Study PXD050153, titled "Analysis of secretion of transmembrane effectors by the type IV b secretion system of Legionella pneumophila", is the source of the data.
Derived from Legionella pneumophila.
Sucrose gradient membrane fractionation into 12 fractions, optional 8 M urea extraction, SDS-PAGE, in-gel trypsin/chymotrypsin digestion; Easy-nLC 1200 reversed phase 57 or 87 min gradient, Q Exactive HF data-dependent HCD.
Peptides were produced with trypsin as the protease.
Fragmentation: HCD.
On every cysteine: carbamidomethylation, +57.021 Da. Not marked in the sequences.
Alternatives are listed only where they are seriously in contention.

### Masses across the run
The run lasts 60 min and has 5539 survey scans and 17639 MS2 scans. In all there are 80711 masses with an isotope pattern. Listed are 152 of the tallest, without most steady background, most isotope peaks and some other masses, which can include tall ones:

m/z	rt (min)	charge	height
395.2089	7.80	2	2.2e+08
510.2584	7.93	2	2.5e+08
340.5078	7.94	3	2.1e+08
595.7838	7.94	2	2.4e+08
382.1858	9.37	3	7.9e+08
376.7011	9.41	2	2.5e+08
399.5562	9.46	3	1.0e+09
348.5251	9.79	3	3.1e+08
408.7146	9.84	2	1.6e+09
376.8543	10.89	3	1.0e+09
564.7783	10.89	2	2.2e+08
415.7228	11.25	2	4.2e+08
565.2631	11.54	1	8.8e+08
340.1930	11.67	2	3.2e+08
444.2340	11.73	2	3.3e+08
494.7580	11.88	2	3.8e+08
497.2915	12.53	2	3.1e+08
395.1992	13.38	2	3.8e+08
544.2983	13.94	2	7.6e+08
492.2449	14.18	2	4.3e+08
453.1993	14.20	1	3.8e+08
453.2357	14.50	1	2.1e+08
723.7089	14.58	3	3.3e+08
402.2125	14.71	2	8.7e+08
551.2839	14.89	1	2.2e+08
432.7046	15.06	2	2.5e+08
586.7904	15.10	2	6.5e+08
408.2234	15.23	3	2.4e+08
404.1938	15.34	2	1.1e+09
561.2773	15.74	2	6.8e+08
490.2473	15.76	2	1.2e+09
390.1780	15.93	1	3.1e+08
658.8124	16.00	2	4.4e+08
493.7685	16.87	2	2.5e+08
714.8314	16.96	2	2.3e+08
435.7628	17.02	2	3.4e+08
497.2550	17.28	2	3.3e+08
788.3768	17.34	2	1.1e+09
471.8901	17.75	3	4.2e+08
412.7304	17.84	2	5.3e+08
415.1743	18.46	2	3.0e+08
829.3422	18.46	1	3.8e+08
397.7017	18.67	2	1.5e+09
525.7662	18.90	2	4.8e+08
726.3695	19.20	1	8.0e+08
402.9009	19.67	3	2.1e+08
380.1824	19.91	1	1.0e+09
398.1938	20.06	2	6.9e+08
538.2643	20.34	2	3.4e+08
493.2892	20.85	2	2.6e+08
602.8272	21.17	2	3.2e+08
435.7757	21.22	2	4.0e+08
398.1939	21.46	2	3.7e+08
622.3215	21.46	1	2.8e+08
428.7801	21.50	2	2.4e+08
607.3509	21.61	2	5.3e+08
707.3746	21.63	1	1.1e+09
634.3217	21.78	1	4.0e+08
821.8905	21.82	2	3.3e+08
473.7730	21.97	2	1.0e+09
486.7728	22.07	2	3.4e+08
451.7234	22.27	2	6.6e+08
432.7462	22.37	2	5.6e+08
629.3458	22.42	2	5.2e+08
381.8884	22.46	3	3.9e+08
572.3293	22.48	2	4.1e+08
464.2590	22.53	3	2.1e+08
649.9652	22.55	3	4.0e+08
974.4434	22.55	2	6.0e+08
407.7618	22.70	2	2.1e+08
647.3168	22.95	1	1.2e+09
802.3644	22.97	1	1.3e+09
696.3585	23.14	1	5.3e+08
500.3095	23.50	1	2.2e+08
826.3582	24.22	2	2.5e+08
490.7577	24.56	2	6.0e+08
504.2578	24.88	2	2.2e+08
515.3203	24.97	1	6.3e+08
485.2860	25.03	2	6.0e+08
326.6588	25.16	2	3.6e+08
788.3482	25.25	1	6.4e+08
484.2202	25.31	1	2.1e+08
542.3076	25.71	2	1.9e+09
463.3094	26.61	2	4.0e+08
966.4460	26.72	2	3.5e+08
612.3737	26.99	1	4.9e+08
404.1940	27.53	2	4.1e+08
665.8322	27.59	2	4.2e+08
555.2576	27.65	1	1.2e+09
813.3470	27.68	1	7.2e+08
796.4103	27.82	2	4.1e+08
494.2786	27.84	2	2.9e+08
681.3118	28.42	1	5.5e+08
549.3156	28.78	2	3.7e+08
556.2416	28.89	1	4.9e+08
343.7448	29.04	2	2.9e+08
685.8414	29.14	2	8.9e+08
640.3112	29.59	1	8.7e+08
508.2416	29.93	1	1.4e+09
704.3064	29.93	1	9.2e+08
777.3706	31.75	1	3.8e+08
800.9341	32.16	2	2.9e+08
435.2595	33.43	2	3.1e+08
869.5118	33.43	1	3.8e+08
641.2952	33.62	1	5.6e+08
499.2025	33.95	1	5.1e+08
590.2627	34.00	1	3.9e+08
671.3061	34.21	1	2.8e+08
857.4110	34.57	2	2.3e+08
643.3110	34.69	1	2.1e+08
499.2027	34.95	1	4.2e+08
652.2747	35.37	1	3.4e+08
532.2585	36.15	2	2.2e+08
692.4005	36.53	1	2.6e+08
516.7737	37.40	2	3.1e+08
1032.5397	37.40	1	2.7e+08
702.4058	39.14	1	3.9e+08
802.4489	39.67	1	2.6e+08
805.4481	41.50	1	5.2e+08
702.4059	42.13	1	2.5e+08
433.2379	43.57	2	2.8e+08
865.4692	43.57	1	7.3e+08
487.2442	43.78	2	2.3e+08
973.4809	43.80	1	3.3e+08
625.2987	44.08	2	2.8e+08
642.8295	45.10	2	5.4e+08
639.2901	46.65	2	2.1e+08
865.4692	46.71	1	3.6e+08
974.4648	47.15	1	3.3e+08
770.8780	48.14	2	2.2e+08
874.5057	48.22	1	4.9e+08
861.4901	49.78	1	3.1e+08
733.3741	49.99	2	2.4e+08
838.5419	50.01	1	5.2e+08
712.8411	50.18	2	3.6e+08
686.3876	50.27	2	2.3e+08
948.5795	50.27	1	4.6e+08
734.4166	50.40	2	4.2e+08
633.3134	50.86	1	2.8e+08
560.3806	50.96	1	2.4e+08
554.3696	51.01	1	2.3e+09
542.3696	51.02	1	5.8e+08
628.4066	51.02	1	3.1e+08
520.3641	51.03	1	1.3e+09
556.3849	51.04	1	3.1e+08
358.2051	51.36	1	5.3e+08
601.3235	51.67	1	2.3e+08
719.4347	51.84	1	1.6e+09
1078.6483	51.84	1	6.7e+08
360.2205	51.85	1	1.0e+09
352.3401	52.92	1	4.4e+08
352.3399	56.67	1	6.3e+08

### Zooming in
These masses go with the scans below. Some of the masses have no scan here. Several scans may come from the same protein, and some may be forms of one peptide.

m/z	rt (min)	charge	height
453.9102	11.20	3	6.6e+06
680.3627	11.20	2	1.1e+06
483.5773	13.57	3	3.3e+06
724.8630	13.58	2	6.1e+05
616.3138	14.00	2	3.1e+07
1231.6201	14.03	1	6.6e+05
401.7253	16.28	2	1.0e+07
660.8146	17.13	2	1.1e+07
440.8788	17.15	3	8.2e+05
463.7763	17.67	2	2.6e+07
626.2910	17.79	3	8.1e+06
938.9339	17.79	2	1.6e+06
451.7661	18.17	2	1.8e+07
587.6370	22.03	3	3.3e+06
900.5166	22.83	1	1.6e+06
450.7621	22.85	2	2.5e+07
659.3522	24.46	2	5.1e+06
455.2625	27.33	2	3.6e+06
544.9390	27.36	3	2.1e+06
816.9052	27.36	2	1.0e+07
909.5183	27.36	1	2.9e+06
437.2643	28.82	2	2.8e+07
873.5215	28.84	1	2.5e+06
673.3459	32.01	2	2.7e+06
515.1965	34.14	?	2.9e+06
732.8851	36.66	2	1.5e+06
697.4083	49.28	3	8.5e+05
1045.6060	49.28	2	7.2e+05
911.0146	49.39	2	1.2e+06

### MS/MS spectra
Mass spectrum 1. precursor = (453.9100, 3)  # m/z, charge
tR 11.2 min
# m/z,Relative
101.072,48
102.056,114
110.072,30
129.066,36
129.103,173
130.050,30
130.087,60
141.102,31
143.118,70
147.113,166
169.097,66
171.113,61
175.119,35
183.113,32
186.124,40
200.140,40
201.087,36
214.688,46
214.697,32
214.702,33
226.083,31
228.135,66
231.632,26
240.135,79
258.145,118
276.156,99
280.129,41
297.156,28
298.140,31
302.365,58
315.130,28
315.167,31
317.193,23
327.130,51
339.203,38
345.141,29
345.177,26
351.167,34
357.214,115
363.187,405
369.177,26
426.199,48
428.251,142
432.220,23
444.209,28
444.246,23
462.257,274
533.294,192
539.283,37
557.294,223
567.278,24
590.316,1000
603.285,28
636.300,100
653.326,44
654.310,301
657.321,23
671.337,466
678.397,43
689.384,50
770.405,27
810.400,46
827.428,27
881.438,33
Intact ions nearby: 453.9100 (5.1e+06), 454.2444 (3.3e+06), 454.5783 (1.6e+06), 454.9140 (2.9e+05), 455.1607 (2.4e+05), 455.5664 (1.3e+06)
Rank 1: KEVAENVGAVSEK
Reliability: 99%
Protein: MCE family protein (I8Y58_001054, A0AAN5KQ56)
Ion assignments: y6 = 590.316, b6 = 671.337, y3 = 363.187, b6-NH3 = 654.310, y4 = 462.257, b5 = 557.294, y5 = 533.294, y1-H2O = 129.103, y1 = 147.113, b4 = 428.251, b2 = 258.145, b3 = 357.214, imm(E) = 102.056, y2 = 276.156, b2-H2O = 240.135, internal VA-CO = 143.118, internal VGA = 228.135, internal VA = 171.113, y1-NH3 = 130.087, y7 = 689.384, internal GA-CO = 101.072, b8-NH3 = 810.400, b6-H2O = 653.326, b3-H2O = 339.203, b5-H2O = 539.283, internal GA = 129.066, internal AE = 201.087, b9-NH3 = 881.438, internal GAVS = 315.167, internal AEN = 315.130, b8 = 827.428, b7 = 770.405, y3-H2O = 345.177, y4(2+) = 231.632, y4-H2O = 444.246

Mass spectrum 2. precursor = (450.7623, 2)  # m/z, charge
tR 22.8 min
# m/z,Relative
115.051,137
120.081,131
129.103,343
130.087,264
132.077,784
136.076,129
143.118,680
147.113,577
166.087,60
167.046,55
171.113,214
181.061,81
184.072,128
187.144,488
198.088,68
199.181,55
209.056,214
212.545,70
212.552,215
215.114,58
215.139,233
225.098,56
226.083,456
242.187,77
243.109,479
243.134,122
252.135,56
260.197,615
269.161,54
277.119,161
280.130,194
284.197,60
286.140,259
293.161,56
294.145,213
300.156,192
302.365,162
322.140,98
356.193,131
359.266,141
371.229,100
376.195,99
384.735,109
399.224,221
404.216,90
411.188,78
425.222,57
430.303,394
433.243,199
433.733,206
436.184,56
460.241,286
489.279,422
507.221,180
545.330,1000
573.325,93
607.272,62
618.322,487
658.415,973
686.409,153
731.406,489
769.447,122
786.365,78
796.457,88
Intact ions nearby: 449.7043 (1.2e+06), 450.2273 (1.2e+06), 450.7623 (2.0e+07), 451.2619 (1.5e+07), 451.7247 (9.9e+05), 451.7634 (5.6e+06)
Rank 1: NQLDAVLK
Reliability: 99%
Protein: MCE family protein (I8Y58_001054, A0AAN5KQ56)
Ion assignments: y5 = 545.330, y6 = 658.415, y2 = 260.197, y1 = 147.113, b2 = 243.109, b2-NH3 = 226.083, y4 = 430.303, y1-H2O = 129.103, y1-NH3 = 130.087, internal DAV = 286.140, internal LDAV = 399.224, internal LDA = 300.156, y3 = 359.266, b3 = 356.193, y7-NH3 = 769.447, y7-H2O(2+) = 384.735, y2-H2O = 242.187, internal AVL = 284.197, a2 = 215.114, b2-H2O = 225.098

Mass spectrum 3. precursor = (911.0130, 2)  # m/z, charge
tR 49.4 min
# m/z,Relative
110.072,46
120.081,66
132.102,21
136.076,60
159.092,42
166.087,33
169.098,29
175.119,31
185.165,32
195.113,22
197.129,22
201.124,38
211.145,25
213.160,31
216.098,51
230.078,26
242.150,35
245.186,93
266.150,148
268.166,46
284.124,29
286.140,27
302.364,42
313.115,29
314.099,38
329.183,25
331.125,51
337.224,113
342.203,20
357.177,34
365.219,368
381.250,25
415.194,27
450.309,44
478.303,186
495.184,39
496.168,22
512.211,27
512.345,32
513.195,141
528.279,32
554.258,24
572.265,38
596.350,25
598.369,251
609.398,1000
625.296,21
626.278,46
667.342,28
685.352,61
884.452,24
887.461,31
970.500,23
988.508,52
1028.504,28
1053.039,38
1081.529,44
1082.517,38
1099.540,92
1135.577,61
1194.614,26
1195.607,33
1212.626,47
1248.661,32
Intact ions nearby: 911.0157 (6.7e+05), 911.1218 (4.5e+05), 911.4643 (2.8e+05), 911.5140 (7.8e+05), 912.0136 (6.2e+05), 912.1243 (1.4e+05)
Rank 1: NTIDQISQQAIPPAVIL
Reliability: 99%
Protein: MCE family protein (I8Y58_001054, A0AAN5KQ56)
Ion assignments: y6 = 609.398, internal PPAV = 365.219, internal PPAVI = 478.303, internal PPA = 266.150, y2 = 245.186, b10 = 1099.540, b6 = 685.352, b2 = 216.098, b11 = 1212.626, internal PAV = 268.166, b10-H2O = 1081.529, b10-NH3 = 1082.517, b5 = 572.265, internal IDQ = 357.177, b11-NH3 = 1195.607, y5 = 512.345, b6-H2O = 667.342, b9 = 1028.504, internal SQQA = 415.194, b11-H2O = 1194.614, b3 = 329.183, internal PAVI = 381.250, b5-H2O = 554.258, y1 = 132.102

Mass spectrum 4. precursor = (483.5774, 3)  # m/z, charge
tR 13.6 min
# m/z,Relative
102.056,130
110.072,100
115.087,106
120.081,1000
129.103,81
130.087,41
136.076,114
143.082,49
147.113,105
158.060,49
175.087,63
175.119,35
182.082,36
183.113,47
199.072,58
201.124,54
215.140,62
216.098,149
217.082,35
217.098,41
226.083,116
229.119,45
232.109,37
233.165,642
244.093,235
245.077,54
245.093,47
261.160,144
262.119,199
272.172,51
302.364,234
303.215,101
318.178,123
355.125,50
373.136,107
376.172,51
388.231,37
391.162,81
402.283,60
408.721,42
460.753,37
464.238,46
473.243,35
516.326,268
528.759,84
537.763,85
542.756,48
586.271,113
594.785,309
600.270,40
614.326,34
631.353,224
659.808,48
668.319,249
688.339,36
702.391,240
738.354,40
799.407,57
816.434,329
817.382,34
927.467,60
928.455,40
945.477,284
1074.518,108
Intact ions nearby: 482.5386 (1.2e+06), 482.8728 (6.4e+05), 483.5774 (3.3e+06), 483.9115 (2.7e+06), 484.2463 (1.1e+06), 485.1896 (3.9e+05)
Rank 1: IFNEENADNVRK
Reliability: 99%
Protein: MCE family protein (I8Y58_001054, A0AAN5KQ56)
Ion assignments: imm(F) = 120.081, a2 = 233.165, y7 = 816.434, y10(2+) = 594.785, y8 = 945.477, y4 = 516.326, y11(2+) = 668.319, y6 = 702.391, internal NE = 244.093, y5 = 631.353, internal FN = 262.119, internal NE-CO = 216.098, b2 = 261.160, imm(E) = 102.056, internal NE-H2O = 226.083, y10-NH3(2+) = 586.271, y9 = 1074.518, internal NEE = 373.136, y1 = 147.113, y2 = 303.215, y9(2+) = 537.763, y9-H2O(2+) = 528.759, y1-H2O = 129.103, internal FNE = 391.162, y8-H2O = 927.467, y3 = 402.283, y7-NH3 = 799.407, internal NEE-H2O = 355.125, y11-NH3(2+) = 659.808, y8-H2O(2+) = 464.238, y7(2+) = 408.721, y1-NH3 = 130.087, y8-NH3 = 928.455, y8(2+) = 473.243, y5-NH3 = 614.326

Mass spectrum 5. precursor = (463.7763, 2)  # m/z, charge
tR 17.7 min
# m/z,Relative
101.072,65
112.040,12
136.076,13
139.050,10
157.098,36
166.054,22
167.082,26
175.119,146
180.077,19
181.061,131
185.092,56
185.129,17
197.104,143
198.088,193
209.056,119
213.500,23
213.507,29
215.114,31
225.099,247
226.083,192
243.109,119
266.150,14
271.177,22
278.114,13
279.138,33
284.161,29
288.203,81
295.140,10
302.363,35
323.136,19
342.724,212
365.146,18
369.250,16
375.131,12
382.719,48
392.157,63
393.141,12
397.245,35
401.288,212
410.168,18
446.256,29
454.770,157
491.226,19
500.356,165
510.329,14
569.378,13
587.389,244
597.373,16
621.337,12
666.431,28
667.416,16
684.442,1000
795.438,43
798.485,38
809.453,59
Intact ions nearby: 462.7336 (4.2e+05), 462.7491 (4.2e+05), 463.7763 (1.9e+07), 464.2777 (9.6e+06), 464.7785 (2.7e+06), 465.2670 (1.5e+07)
Rank 1: QNPSVIIR
Reliability: 99%
Protein: MCE family protein (I8Y58_001054, A0AAN5KQ56)
Ion assignments: y6 = 684.442, b2-H2O = 225.099, y5 = 587.389, y6(2+) = 342.724, y3 = 401.288, b2-NH3 = 226.083, y4 = 500.356, prec-H2O(2+) = 454.770, y1 = 175.119, b2 = 243.109, y2 = 288.203, a1 = 101.072, internal PS = 185.092, y7 = 798.485, internal PS-CO = 157.098, internal PSVI = 397.245, a2 = 215.114, internal PSV = 284.161, y6-H2O = 666.431, internal PS-H2O = 167.082, y2-NH3 = 271.177, b3-NH3 = 323.136, b4-NH3 = 410.168, y6-NH3 = 667.416, internal PSVII = 510.329, internal PSV-H2O = 266.150, y5-H2O = 569.378, b6-H2O = 621.337

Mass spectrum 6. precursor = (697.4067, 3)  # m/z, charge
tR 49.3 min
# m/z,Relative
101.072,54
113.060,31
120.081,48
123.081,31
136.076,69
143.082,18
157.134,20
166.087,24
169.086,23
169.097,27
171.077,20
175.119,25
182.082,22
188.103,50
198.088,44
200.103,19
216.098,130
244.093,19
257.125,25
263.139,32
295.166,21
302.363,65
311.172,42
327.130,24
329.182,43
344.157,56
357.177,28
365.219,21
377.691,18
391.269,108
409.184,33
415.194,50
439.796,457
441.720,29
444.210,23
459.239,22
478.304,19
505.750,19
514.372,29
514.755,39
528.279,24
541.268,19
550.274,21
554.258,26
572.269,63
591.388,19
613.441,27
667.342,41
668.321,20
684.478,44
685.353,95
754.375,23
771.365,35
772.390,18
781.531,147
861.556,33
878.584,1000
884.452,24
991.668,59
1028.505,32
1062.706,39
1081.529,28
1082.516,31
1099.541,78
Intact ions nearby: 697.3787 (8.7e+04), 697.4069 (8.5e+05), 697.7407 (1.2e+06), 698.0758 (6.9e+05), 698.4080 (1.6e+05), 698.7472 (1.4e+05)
Compared with scan 3, this peptide measures about 269.19 Da heavier. Recurring here: that scan's b2, b3, b5, b6, b9 and b10. Moved by the same mass: scan 3's y2 to 514.372 (y4 here), y5 to 781.531 (y7 here), y6 to 878.584 (y8 here).
Rank 1: NTIDQISQQAIPPAVILLR
Reliability: 99%
Protein: MCE family protein (I8Y58_001054, A0AAN5KQ56)
Ion assignments: y8 = 878.584, y8(2+) = 439.796, y7 = 781.531, b2 = 216.098, y7(2+) = 391.269, b6 = 685.353, b10 = 1099.541, b5 = 572.269, y9 = 991.668, internal SQQ = 344.157, imm(Q) = 101.072, a2 = 188.103, internal SQQA = 415.194, y6 = 684.478, b2-H2O = 198.088, b3 = 329.182, b3-H2O = 311.172, b6-H2O = 667.342, y10 = 1062.706, y8-NH3 = 861.556, b9 = 1028.505, b10-NH3 = 1082.516, y4 = 514.372, b10-H2O = 1081.529, internal IDQ = 357.177, internal PA = 169.097, y5 = 613.441, b5-H2O = 554.258, internal QQ = 257.125, y1 = 175.119, b4 = 444.210, b7-H2O = 754.375, internal PPAV = 365.219, b6-NH3 = 668.321, internal PPAVI = 478.304, internal QA = 200.103, internal DQ = 244.093, internal PPAVIL = 591.388, b7 = 772.390

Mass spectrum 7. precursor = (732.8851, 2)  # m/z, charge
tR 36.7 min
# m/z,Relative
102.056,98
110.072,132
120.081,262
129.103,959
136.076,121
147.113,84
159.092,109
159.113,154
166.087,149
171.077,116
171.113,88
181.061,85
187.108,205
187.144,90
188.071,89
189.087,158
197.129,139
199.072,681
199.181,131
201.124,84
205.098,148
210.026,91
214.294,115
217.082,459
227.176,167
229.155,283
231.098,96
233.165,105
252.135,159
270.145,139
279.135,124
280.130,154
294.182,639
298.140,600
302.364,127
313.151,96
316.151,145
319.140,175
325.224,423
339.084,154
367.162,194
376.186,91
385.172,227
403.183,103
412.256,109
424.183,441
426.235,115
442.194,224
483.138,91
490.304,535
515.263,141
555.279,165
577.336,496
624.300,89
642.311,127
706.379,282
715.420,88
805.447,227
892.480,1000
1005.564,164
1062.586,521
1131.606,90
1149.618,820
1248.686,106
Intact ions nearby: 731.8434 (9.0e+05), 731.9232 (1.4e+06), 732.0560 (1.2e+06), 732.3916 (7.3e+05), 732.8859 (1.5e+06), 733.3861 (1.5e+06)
Rank 1: ESVSGLSVESPVKF
Reliability: 99%
Protein: MCE family protein (I8Y58_001054, A0AAN5KQ56)
Ion assignments: y8 = 892.480, y11 = 1149.618, b2-H2O = 199.072, y2 = 294.182, b3-H2O = 298.140, y4 = 490.304, y10 = 1062.586, y5 = 577.336, b2 = 217.082, internal PVK = 325.224, y6 = 706.379, imm(F) = 120.081, b4-H2O = 385.172, y7 = 805.447, b5-H2O = 442.194, internal SV = 187.108, b6-H2O = 555.279, y9 = 1005.564, a2 = 189.087, internal SV-CO = 159.113, y1 = 166.087, b3 = 316.151, internal PV = 197.129, b7-H2O = 642.311, internal SPVK = 412.256, y12 = 1248.686, b4 = 403.183, a1 = 102.056, y11-H2O = 1131.606, internal GL = 171.113, internal LS = 201.124

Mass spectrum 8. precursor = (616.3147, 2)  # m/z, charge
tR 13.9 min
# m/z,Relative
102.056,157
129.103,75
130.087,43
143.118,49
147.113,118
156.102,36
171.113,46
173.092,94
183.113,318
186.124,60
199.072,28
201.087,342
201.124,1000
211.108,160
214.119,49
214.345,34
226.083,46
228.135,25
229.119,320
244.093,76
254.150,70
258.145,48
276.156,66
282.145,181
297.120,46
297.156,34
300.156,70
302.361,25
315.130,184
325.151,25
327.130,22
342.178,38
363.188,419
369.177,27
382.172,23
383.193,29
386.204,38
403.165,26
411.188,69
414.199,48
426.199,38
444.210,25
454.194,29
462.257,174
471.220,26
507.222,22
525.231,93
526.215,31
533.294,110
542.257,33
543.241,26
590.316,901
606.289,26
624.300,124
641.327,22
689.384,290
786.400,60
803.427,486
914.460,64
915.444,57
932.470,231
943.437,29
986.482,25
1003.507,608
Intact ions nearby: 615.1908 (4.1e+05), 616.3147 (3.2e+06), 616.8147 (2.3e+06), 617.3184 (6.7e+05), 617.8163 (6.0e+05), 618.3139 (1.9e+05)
Against scan 1, the neutral mass is about 128.09 Da lighter. Shared peaks include scan 1's y1, y2, y3, y4, y5, y6 and y7. Shifted by that mass: scan 1's b3 to 229.119 (b2 here), b4 to 300.156 (b3 here), b6 to 543.241 (b5 here).
Rank 1: EVAENVGAVSEK
Reliability: 99%
Protein: MCE family protein (I8Y58_001054, A0AAN5KQ56)
Ion assignments: a2 = 201.124, y6 = 590.316, y10 = 1003.507, y8 = 803.427, y3 = 363.188, internal AE = 201.087, b2 = 229.119, y7 = 689.384, y9 = 932.470, internal AEN = 315.130, b3-H2O = 282.145, y4 = 462.257, b2-H2O = 211.108, a1 = 102.056, b6-H2O = 624.300, y1 = 147.113, y5 = 533.294, internal AE-CO = 173.092, b5-H2O = 525.231, internal EN = 244.093, y1-H2O = 129.103, b3 = 300.156, b4-H2O = 411.188, y2 = 276.156, y9-H2O = 914.460, y8-NH3 = 786.400, internal NV-CO = 186.124, y9-NH3 = 915.444, internal NV = 214.119, internal VA-CO = 143.118, y2-H2O = 258.145, internal VAEN = 414.199, internal AEN-H2O = 297.120, internal VA = 171.113, internal EN-H2O = 226.083, y1-NH3 = 130.087, internal NVGA = 342.178, b5-NH3 = 526.215, b5 = 543.241, internal VGA = 228.135, y10-NH3 = 986.482

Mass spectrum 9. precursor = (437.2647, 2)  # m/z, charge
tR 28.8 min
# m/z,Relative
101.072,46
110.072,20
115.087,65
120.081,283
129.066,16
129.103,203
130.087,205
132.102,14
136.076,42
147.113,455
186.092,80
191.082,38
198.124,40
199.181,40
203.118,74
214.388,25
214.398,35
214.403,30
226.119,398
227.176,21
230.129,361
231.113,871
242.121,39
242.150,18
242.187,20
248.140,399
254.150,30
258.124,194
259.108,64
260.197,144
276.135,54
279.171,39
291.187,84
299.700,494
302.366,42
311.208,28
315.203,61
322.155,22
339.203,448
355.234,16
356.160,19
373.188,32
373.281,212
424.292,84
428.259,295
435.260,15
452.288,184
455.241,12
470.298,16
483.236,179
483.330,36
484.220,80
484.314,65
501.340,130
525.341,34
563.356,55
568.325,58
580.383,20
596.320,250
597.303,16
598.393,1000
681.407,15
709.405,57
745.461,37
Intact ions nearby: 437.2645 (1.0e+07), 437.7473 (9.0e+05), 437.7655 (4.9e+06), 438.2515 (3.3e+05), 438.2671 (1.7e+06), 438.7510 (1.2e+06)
Rank 1: QFPQLIK
Reliability: 99%
Protein: MCE family protein (I8Y58_001054, A0AAN5KQ56)
Ion assignments: y5 = 598.393, y5(2+) = 299.700, y1 = 147.113, internal PQL = 339.203, a2 = 248.140, internal PQ = 226.119, prec-H2O(2+) = 428.259, imm(F) = 120.081, b5-H2O = 596.320, y3 = 373.281, y1-NH3 = 130.087, y1-H2O = 129.103, b2-H2O = 258.124, internal PQLI = 452.288, b4-H2O = 483.236, y2 = 260.197, y4 = 501.340, y5-NH3(2+) = 291.187, b4-NH3 = 484.220, y4-NH3 = 484.314, b2-NH3 = 259.108, b6-H2O = 709.405, b2 = 276.135, a1 = 101.072, internal LI-CO = 199.181, internal PQ-CO = 198.124, y6 = 745.461, y4-H2O = 483.330, b3 = 373.188, internal LI = 227.176, y2-H2O = 242.187, b3-NH3 = 356.160, internal QL = 242.150, b5-NH3 = 597.303, internal QLI = 355.234

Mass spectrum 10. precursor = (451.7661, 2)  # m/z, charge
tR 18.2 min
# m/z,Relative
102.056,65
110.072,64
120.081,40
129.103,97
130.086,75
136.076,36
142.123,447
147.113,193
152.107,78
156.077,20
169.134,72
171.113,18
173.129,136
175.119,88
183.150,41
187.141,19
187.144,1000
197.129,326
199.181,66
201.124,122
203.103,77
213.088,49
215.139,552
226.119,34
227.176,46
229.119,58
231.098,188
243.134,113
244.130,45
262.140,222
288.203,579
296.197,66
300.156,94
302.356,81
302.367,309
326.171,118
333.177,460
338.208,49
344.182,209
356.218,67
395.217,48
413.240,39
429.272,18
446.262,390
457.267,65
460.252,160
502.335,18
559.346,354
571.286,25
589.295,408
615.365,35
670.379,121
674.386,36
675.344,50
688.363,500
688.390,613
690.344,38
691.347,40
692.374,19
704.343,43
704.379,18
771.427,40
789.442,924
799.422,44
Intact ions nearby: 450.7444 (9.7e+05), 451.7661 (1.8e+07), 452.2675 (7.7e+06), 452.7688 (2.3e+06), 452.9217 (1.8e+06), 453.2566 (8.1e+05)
Rank 1: ITEIIADK
Reliability: 99%
Protein: MCE family protein (I8Y58_001054, A0AAN5KQ56)
Ion assignments: a2 = 187.144, y7 = 789.442, y6 = 688.390, b2 = 215.139, y3 = 333.177, y4 = 446.262, y5 = 559.346, b2-H2O = 197.129, y2 = 262.140, b3 = 344.182, y1 = 147.113, internal TE = 231.098, y6-H2O = 670.379, b3-H2O = 326.171, internal EI = 243.134, y1-H2O = 129.103, internal IAD = 300.156, internal TE-CO = 203.103, y1-NH3 = 130.086, internal EII = 356.218, internal II-CO = 199.181, b4 = 457.267, imm(E) = 102.056, internal EII-H2O = 338.208, internal TE-H2O = 213.088, internal II = 227.176, y2-H2O = 244.130, y7-H2O = 771.427, internal IIAD = 413.240, a4 = 429.272

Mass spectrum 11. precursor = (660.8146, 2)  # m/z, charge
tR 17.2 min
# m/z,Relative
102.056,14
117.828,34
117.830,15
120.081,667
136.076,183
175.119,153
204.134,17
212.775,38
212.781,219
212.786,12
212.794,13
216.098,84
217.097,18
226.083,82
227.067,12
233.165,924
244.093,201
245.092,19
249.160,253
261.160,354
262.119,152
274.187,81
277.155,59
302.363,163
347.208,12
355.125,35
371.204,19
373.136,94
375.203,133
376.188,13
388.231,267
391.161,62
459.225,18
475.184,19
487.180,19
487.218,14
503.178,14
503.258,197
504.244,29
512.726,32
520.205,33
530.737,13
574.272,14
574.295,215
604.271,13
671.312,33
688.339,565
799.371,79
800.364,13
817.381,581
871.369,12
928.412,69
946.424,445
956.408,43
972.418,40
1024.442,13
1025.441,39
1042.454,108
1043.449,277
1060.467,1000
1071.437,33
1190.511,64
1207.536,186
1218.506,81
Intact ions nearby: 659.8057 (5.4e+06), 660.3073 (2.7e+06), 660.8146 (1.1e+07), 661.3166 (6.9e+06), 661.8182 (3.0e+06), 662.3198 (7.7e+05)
Against scan 4, this peptide measures about 128.10 Da lighter. The peaks in common include scan 4's b2. Shifted by that mass: scan 4's y2 to 175.119 (y1 here), y3 to 274.187 (y2 here), y4 to 388.231 (y3 here), y5 to 503.258 (y4 here), y6 to 574.295 (y5 here).
Rank 1: IFNEENADNVR
Reliability: 99%
Protein: MCE family protein (I8Y58_001054, A0AAN5KQ56)
Ion assignments: y9 = 1060.467, a2 = 233.165, imm(F) = 120.081, y7 = 817.381, y6 = 688.339, y8 = 946.424, b2 = 261.160, y9-NH3 = 1043.449, y3 = 388.231, y5 = 574.295, internal NE = 244.093, y4 = 503.258, y10 = 1207.536, y1 = 175.119, internal FN = 262.119, b3 = 375.203, y9-H2O = 1042.454, internal NEE = 373.136, internal NE-CO = 216.098, internal NE-H2O = 226.083, y2 = 274.187, y7-H2O = 799.371, y8-H2O = 928.412, y10-NH3 = 1190.511, internal FNE = 391.161, internal NEE-H2O = 355.125, internal FNEE = 520.205, y6-NH3 = 671.312, b4 = 504.244, internal NEEN = 487.180, y3-NH3 = 371.204, imm(E) = 102.056, b4-NH3 = 487.218, y10(2+) = 604.271, y9(2+) = 530.737, b7-H2O = 800.364, a3 = 347.208

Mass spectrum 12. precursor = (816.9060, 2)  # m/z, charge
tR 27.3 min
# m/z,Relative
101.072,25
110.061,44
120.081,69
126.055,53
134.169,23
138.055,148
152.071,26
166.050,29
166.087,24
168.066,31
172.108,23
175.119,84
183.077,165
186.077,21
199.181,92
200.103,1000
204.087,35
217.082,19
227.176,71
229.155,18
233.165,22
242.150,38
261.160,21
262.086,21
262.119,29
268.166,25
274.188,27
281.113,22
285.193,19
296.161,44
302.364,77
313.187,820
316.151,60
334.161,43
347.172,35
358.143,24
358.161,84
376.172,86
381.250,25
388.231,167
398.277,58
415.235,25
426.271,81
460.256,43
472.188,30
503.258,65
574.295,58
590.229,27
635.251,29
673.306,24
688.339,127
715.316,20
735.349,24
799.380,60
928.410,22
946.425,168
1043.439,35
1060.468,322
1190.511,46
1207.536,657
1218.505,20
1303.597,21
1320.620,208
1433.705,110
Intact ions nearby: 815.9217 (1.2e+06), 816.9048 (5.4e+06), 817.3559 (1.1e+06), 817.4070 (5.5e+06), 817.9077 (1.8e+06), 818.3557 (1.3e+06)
Compared with scan 11, the neutral mass is about 312.18 Da heavier. Shared peaks include that scan's y2, y3, y4, y5, y6, y8, y9 and y10.
Rank 1: AQLIFNEENADNVR
Reliability: 99%
Protein: MCE family protein (I8Y58_001054, A0AAN5KQ56)
Ion assignments: b2 = 200.103, b3 = 313.187, y10 = 1207.536, y9 = 1060.468, y11 = 1320.620, y8 = 946.425, y3 = 388.231, b2-NH3 = 183.077, y6 = 688.339, y12 = 1433.705, internal LI-CO = 199.181, y1 = 175.119, b4 = 426.271, internal LI = 227.176, imm(F) = 120.081, y4 = 503.258, y5 = 574.295, a4 = 398.277, y10-NH3 = 1190.511, b3-NH3 = 296.161, internal QL = 242.150, y9-NH3 = 1043.439, internal FN = 262.119, y2 = 274.188, imm(Q) = 101.072, a2 = 172.108, internal IF-CO = 233.165, y8-H2O = 928.410, internal IF = 261.160, y11-NH3 = 1303.597, a3 = 285.193

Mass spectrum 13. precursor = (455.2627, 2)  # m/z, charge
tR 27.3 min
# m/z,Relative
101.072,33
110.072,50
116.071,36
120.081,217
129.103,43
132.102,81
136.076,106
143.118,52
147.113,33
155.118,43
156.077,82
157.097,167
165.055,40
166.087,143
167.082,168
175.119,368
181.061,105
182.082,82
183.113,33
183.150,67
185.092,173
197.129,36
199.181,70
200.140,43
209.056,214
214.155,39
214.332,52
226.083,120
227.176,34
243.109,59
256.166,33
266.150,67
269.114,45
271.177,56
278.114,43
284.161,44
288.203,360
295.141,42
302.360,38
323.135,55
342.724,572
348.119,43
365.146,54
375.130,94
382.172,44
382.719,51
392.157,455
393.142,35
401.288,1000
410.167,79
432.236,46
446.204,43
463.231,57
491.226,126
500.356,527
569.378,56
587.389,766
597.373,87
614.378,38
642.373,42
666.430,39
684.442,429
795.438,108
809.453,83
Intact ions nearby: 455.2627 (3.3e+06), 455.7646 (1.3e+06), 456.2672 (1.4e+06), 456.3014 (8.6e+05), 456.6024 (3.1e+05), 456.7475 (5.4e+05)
Against scan 5, the neutral mass is about 17.03 Da lighter. Shared peaks include scan 5's y1, y2, y3, y4, y5, y6 and y6(2+). Shifted by that mass: that scan's b2 to 226.083.
Rank 1: (pyro)-QNPSVIIR
Reliability: 99%
Protein: MCE family protein (I8Y58_001054, A0AAN5KQ56)
Ion assignments: y3 = 401.288, y5 = 587.389, y6(2+) = 342.724, y4 = 500.356, b4-H2O = 392.157, y6 = 684.442, y1 = 175.119, y2 = 288.203, b2-NH3 = 209.056, internal PS = 185.092, internal PS-H2O = 167.082, internal PS-CO = 157.097, b5-H2O = 491.226, b2 = 226.083, b4 = 410.167, internal II-CO = 199.181, internal PSV-H2O = 266.150, y5-H2O = 569.378, y2-NH3 = 271.177, b3 = 323.135, a4 = 382.172, internal PSV = 284.161, a3 = 295.141, y6-H2O = 666.430, b4-NH3 = 393.142, internal II = 227.176, imm(Q) = 101.072

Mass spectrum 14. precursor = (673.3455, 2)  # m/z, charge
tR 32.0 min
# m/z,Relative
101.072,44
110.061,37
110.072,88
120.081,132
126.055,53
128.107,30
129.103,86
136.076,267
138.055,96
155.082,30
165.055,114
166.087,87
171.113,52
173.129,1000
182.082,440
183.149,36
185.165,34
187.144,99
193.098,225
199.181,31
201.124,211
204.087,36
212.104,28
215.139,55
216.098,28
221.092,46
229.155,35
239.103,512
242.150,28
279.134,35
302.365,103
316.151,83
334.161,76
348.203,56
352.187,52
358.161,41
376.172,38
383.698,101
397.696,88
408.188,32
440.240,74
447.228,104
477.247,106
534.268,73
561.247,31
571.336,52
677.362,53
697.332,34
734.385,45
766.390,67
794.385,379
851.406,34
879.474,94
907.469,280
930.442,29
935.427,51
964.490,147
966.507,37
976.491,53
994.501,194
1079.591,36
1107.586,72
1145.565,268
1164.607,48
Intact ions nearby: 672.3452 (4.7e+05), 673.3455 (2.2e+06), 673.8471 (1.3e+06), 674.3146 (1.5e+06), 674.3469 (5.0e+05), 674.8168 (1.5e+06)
Rank 1: SIPLHEGPYIGY
Reliability: 99%
Protein: Aspartyl/asparaginyl beta-hydroxylase domain-containing protein (C3928_12660, A0A2S6EXJ3)
Ion assignments: a2 = 173.129, y2 = 239.103, y1 = 182.082, y10 = 1145.565, imm(Y) = 136.076, b2 = 201.124, b9 = 994.501, internal PLHE = 477.247, imm(H) = 110.072, internal PLHEG = 534.268, b10 = 1107.586, internal PLH = 348.203, b6 = 677.362, b9-H2O = 976.491, internal IG = 171.113, y3 = 352.187, y8 = 935.427, b11 = 1164.607, y2-H2O = 221.092, b7 = 734.385, a9 = 966.507, a10 = 1079.591, internal GP = 155.082

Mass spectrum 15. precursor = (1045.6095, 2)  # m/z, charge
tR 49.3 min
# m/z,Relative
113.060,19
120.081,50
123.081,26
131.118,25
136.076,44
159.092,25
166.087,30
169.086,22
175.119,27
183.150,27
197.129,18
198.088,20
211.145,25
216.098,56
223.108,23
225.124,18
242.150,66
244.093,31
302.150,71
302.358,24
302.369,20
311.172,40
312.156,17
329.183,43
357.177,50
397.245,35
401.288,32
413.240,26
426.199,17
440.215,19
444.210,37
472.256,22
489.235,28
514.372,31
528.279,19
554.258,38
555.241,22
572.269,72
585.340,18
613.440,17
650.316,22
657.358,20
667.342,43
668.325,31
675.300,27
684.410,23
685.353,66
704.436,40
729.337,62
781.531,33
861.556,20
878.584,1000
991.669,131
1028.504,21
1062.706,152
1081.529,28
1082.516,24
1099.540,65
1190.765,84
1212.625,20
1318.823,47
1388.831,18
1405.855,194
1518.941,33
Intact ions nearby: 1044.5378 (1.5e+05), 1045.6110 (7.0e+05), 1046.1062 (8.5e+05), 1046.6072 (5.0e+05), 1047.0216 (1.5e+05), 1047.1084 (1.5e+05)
Same neutral mass as scan 6, in a different charge state and at about the same time. Recurring here: scan 6's b10, y1, y4, y5, y7, y8, y9 and y10.
Rank 1: NTIDQISQQAIPPAVILLR
Reliability: 99%
Protein: MCE family protein (I8Y58_001054, A0AAN5KQ56)
Ion assignments: y8 = 878.584, y13 = 1405.855, y10 = 1062.706, y9 = 991.669, y11 = 1190.765, b5 = 572.269, b6 = 685.353, internal QI = 242.150, b10 = 1099.540, b2 = 216.098, internal IDQ = 357.177, y12 = 1318.823, b3 = 329.183, b6-H2O = 667.342, b3-H2O = 311.172, b5-H2O = 554.258, b4 = 444.210, y14 = 1518.941, y7 = 781.531, y3 = 401.288, internal DQ = 244.093, y4 = 514.372, b6-NH3 = 668.325, b10-H2O = 1081.529, y1 = 175.119, internal IP-CO = 183.150, internal IP = 211.145, b10-NH3 = 1082.516, b5-NH3 = 555.241, b9 = 1028.504, a6 = 657.358, b2-H2O = 198.088, b11 = 1212.625, y8-NH3 = 861.556, y13-NH3 = 1388.831, y5 = 613.440, b4-H2O = 426.199, b3-NH3 = 312.156

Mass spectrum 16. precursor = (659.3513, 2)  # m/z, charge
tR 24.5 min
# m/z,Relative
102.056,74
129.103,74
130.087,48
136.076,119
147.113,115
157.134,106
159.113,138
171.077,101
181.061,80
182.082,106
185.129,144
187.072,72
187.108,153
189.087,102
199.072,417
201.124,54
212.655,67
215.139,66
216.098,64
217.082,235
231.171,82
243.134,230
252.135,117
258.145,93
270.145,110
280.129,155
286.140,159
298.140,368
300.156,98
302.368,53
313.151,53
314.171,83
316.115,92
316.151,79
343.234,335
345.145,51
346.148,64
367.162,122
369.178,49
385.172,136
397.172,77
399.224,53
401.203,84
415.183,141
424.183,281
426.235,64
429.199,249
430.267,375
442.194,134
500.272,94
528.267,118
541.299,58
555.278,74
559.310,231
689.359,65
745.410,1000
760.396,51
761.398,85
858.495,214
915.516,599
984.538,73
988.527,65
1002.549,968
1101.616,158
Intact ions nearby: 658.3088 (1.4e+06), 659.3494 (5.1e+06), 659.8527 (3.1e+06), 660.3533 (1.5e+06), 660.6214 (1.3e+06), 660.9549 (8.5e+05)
Compared with scan 7, the neutral mass is about 147.07 Da lighter. The peaks in common include scan 7's b2 and b3. Moved by the same mass: scan 7's y2 to 147.113 (y1 here), y4 to 343.234 (y3 here), y5 to 430.267 (y4 here), y6 to 559.310 (y5 here), y8 to 745.410 (y7 here).
Rank 1: ESVSGLSVESPVK
Reliability: 99%
Protein: MCE family protein (I8Y58_001054, A0AAN5KQ56)
Ion assignments: y7 = 745.410, y10 = 1002.549, y9 = 915.516, b2-H2O = 199.072, y4 = 430.267, b3-H2O = 298.140, y3 = 343.234, b2 = 217.082, y5 = 559.310, y8 = 858.495, y11 = 1101.616, internal SV = 187.108, internal SV-CO = 159.113, b4-H2O = 385.172, b5-H2O = 442.194, y1 = 147.113, a2 = 189.087, internal SGL = 258.145, b3 = 316.151, a1 = 102.056, b6-H2O = 555.278, y1-H2O = 129.103, y10-H2O = 984.538, y5-H2O = 541.299, internal LS = 201.124, y1-NH3 = 130.087

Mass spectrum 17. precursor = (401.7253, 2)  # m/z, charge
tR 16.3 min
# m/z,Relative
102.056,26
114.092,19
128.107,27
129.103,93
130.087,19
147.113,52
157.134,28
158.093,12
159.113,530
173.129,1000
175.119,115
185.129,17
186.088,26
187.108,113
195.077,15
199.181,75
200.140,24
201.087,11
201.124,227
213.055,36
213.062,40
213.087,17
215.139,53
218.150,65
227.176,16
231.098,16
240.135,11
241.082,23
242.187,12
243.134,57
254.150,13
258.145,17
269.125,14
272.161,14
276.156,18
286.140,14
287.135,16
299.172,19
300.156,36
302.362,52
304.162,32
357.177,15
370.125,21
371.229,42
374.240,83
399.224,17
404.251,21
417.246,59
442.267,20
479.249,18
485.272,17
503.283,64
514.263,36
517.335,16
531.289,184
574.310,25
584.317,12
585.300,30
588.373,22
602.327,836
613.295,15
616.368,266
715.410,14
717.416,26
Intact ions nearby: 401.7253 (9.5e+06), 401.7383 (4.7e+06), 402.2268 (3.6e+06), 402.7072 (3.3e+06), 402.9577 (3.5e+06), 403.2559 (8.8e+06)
Rank 1: SLANIER
Reliability: 50%
Other candidates: SLANLER (prob. 50%)
Leucine and isoleucine cannot be told apart here.
Protein: MCE family protein (I8Y58_001054, A0AAN5KQ56)
Ion assignments (best match): a2 = 173.129, y5 = 602.327, b2 = 201.124, y4 = 531.289, y1 = 175.119, y3 = 417.246, internal IE = 243.134, internal IE-CO = 215.139, y4-NH3 = 514.263, y2 = 304.162, y5-NH3 = 585.300, internal LA-CO = 157.134, imm(E) = 102.056, internal AN = 186.088, internal LAN = 299.172, internal LA = 185.129, y2-NH3 = 287.135, internal NIE = 357.177, b3 = 272.161, y6 = 715.410, b3-H2O = 254.150, y1-NH3 = 158.093, y5-H2O = 584.317

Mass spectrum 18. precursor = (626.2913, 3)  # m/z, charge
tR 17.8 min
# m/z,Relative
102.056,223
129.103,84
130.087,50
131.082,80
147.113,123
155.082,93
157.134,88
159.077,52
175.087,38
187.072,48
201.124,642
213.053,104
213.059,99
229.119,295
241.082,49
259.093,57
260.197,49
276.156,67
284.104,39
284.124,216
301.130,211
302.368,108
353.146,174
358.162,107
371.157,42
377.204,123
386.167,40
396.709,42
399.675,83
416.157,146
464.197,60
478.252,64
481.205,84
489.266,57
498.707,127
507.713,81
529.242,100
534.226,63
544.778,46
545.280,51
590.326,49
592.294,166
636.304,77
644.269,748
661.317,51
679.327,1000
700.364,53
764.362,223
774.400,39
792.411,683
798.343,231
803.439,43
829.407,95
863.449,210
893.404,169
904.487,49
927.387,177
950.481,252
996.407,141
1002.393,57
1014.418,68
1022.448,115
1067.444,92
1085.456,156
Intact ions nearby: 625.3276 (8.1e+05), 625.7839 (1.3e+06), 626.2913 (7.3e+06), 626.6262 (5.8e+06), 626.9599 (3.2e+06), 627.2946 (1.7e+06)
Rank 1: YHDIDPGESAISNTTEK
Reliability: 99%
Protein: Aspartyl/asparaginyl beta-hydroxylase domain-containing protein (C3928_12660, A0A2S6EXJ3)
Ion assignments: y6 = 679.327, b5 = 644.269, y7 = 792.411, internal IS = 201.124, internal DI = 229.119, y9 = 950.481, b7 = 798.343, imm(E) = 102.056, internal PGE = 284.124, b2 = 301.130, y8 = 863.449, b8 = 927.387, y5 = 592.294, b10 = 1085.456, b3 = 416.157, b9-H2O = 996.407, b9-H2O(2+) = 498.707, y3 = 377.204, y1 = 147.113, b4 = 529.242, internal PG = 155.082, b10-H2O = 1067.444, internal HDID = 481.205, y1-H2O = 129.103, b7(2+) = 399.675, b9(2+) = 507.713, internal SA-CO = 131.082, b9 = 1014.418, y2 = 276.156, y4 = 478.252, b10-H2O(2+) = 534.226, b8(2+) = 464.197, internal SA = 159.077, y6-H2O = 661.317, y1-NH3 = 130.087, internal GE = 187.072, internal PGES = 371.157, y7(2+) = 396.709, y7-H2O = 774.400

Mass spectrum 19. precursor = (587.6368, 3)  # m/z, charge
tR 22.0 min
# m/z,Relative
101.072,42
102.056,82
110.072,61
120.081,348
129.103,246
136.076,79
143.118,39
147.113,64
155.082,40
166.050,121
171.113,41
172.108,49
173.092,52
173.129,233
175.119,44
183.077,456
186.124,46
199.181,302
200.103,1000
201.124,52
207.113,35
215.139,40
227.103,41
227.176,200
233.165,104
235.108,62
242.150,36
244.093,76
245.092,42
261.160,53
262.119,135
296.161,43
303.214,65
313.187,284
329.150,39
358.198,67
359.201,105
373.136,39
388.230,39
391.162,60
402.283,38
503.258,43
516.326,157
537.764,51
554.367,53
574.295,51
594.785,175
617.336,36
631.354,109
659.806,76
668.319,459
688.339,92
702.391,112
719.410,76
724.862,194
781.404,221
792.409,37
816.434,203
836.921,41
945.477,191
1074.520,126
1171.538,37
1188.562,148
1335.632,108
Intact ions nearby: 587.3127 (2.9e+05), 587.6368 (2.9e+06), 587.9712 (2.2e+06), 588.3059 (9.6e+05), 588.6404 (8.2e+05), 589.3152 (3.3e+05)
Compared with scan 12, this peptide measures about 128.09 Da heavier. The peaks in common include that scan's b2 and b3. Moved by the same mass: that scan's y1 to 303.214 (y2 here), y2 to 402.283 (y3 here), y3 to 516.326 (y4 here), y4 to 631.354 (y5 here), y5 to 702.391 (y6 here).
Rank 1: AQLIFNEENADNVRK
Reliability: 99%
Protein: MCE family protein (I8Y58_001054, A0AAN5KQ56)
Ion assignments: b2 = 200.103, y11(2+) = 668.319, b2-NH3 = 183.077, imm(F) = 120.081, internal LI-CO = 199.181, b3 = 313.187, y1-H2O = 129.103, y13(2+) = 781.404, b7 = 816.434, internal LI = 227.176, y12(2+) = 724.862, b8 = 945.477, y10(2+) = 594.785, y4 = 516.326, y10 = 1188.562, internal FN = 262.119, y9 = 1074.520, y6 = 702.391, y5 = 631.354, y11 = 1335.632, internal IF-CO = 233.165, imm(E) = 102.056, internal NE = 244.093, y11-NH3(2+) = 659.806, y2 = 303.214, y1 = 147.113, internal FNE = 391.162, internal IF = 261.160, y9(2+) = 537.764, a2 = 172.108, b3-NH3 = 296.161, imm(Q) = 101.072, y14-NH3(2+) = 836.921, internal NEE = 373.136, y3 = 402.283, y10-NH3 = 1171.538, internal QL = 242.150

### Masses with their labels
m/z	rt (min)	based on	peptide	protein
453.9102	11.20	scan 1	KEVAENVGAVSEK	MCE family protein (A0AAN5KQ56)
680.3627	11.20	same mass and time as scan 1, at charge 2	KEVAENVGAVSEK	MCE family protein (A0AAN5KQ56)
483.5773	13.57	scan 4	IFNEENADNVRK	MCE family protein (A0AAN5KQ56)
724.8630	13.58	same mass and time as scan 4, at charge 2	IFNEENADNVRK	MCE family protein (A0AAN5KQ56)
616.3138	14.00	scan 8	EVAENVGAVSEK	MCE family protein (A0AAN5KQ56)
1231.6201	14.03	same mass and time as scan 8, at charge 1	EVAENVGAVSEK	MCE family protein (A0AAN5KQ56)
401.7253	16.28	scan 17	SLANIER (I or L uncertain)	MCE family protein (A0AAN5KQ56)
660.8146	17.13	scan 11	IFNEENADNVR	MCE family protein (A0AAN5KQ56)
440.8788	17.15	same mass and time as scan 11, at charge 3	IFNEENADNVR	MCE family protein (A0AAN5KQ56)
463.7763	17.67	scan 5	QNPSVIIR	MCE family protein (A0AAN5KQ56)
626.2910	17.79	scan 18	YHDIDPGESAISNTTEK	Aspartyl/asparaginyl beta-hydroxylase domain-containing protein (A0A2S6EXJ3)
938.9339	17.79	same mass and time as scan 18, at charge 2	YHDIDPGESAISNTTEK	Aspartyl/asparaginyl beta-hydroxylase domain-containing protein (A0A2S6EXJ3)
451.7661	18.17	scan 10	ITEIIADK	MCE family protein (A0AAN5KQ56)
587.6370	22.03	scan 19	AQLIFNEENADNVRK	MCE family protein (A0AAN5KQ56)
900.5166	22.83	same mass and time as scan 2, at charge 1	NQLDAVLK	MCE family protein (A0AAN5KQ56)
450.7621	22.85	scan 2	NQLDAVLK	MCE family protein (A0AAN5KQ56)
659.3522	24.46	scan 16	ESVSGLSVESPVK	MCE family protein (A0AAN5KQ56)
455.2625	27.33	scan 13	(pyro)-QNPSVIIR	MCE family protein (A0AAN5KQ56)
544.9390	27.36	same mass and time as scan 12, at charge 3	AQLIFNEENADNVR	MCE family protein (A0AAN5KQ56)
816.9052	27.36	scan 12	AQLIFNEENADNVR	MCE family protein (A0AAN5KQ56)
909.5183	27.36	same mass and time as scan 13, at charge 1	(pyro)-QNPSVIIR	MCE family protein (A0AAN5KQ56)
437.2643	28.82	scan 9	QFPQLIK	MCE family protein (A0AAN5KQ56)
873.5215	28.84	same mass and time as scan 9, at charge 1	QFPQLIK	MCE family protein (A0AAN5KQ56)
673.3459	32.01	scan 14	SIPLHEGPYIGY	Aspartyl/asparaginyl beta-hydroxylase domain-containing protein (A0A2S6EXJ3)
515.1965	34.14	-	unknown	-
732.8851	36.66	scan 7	ESVSGLSVESPVKF	MCE family protein (A0AAN5KQ56)
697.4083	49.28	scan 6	NTIDQISQQAIPPAVILLR	MCE family protein (A0AAN5KQ56)
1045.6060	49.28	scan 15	NTIDQISQQAIPPAVILLR	MCE family protein (A0AAN5KQ56)
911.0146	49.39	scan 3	NTIDQISQQAIPPAVIL	MCE family protein (A0AAN5KQ56)

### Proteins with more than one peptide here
- Scans 1, 2, 3, 4, 5, 6, 7, 8, 9, 10, 11, 12, 13, 15, 16, 17 and 19: 15 peptides of MCE family protein (I8Y58_001054, A0AAN5KQ56). These scans cover residues 46-59, 142-191, 215-221, 253-271 and 289-296 of its 307 residues.
- Scans 14 and 18: 2 peptides of Aspartyl/asparaginyl beta-hydroxylase domain-containing protein (C3928_12660, A0A2S6EXJ3). These scans cover residues 64-80 and 127-138 of its 239 residues.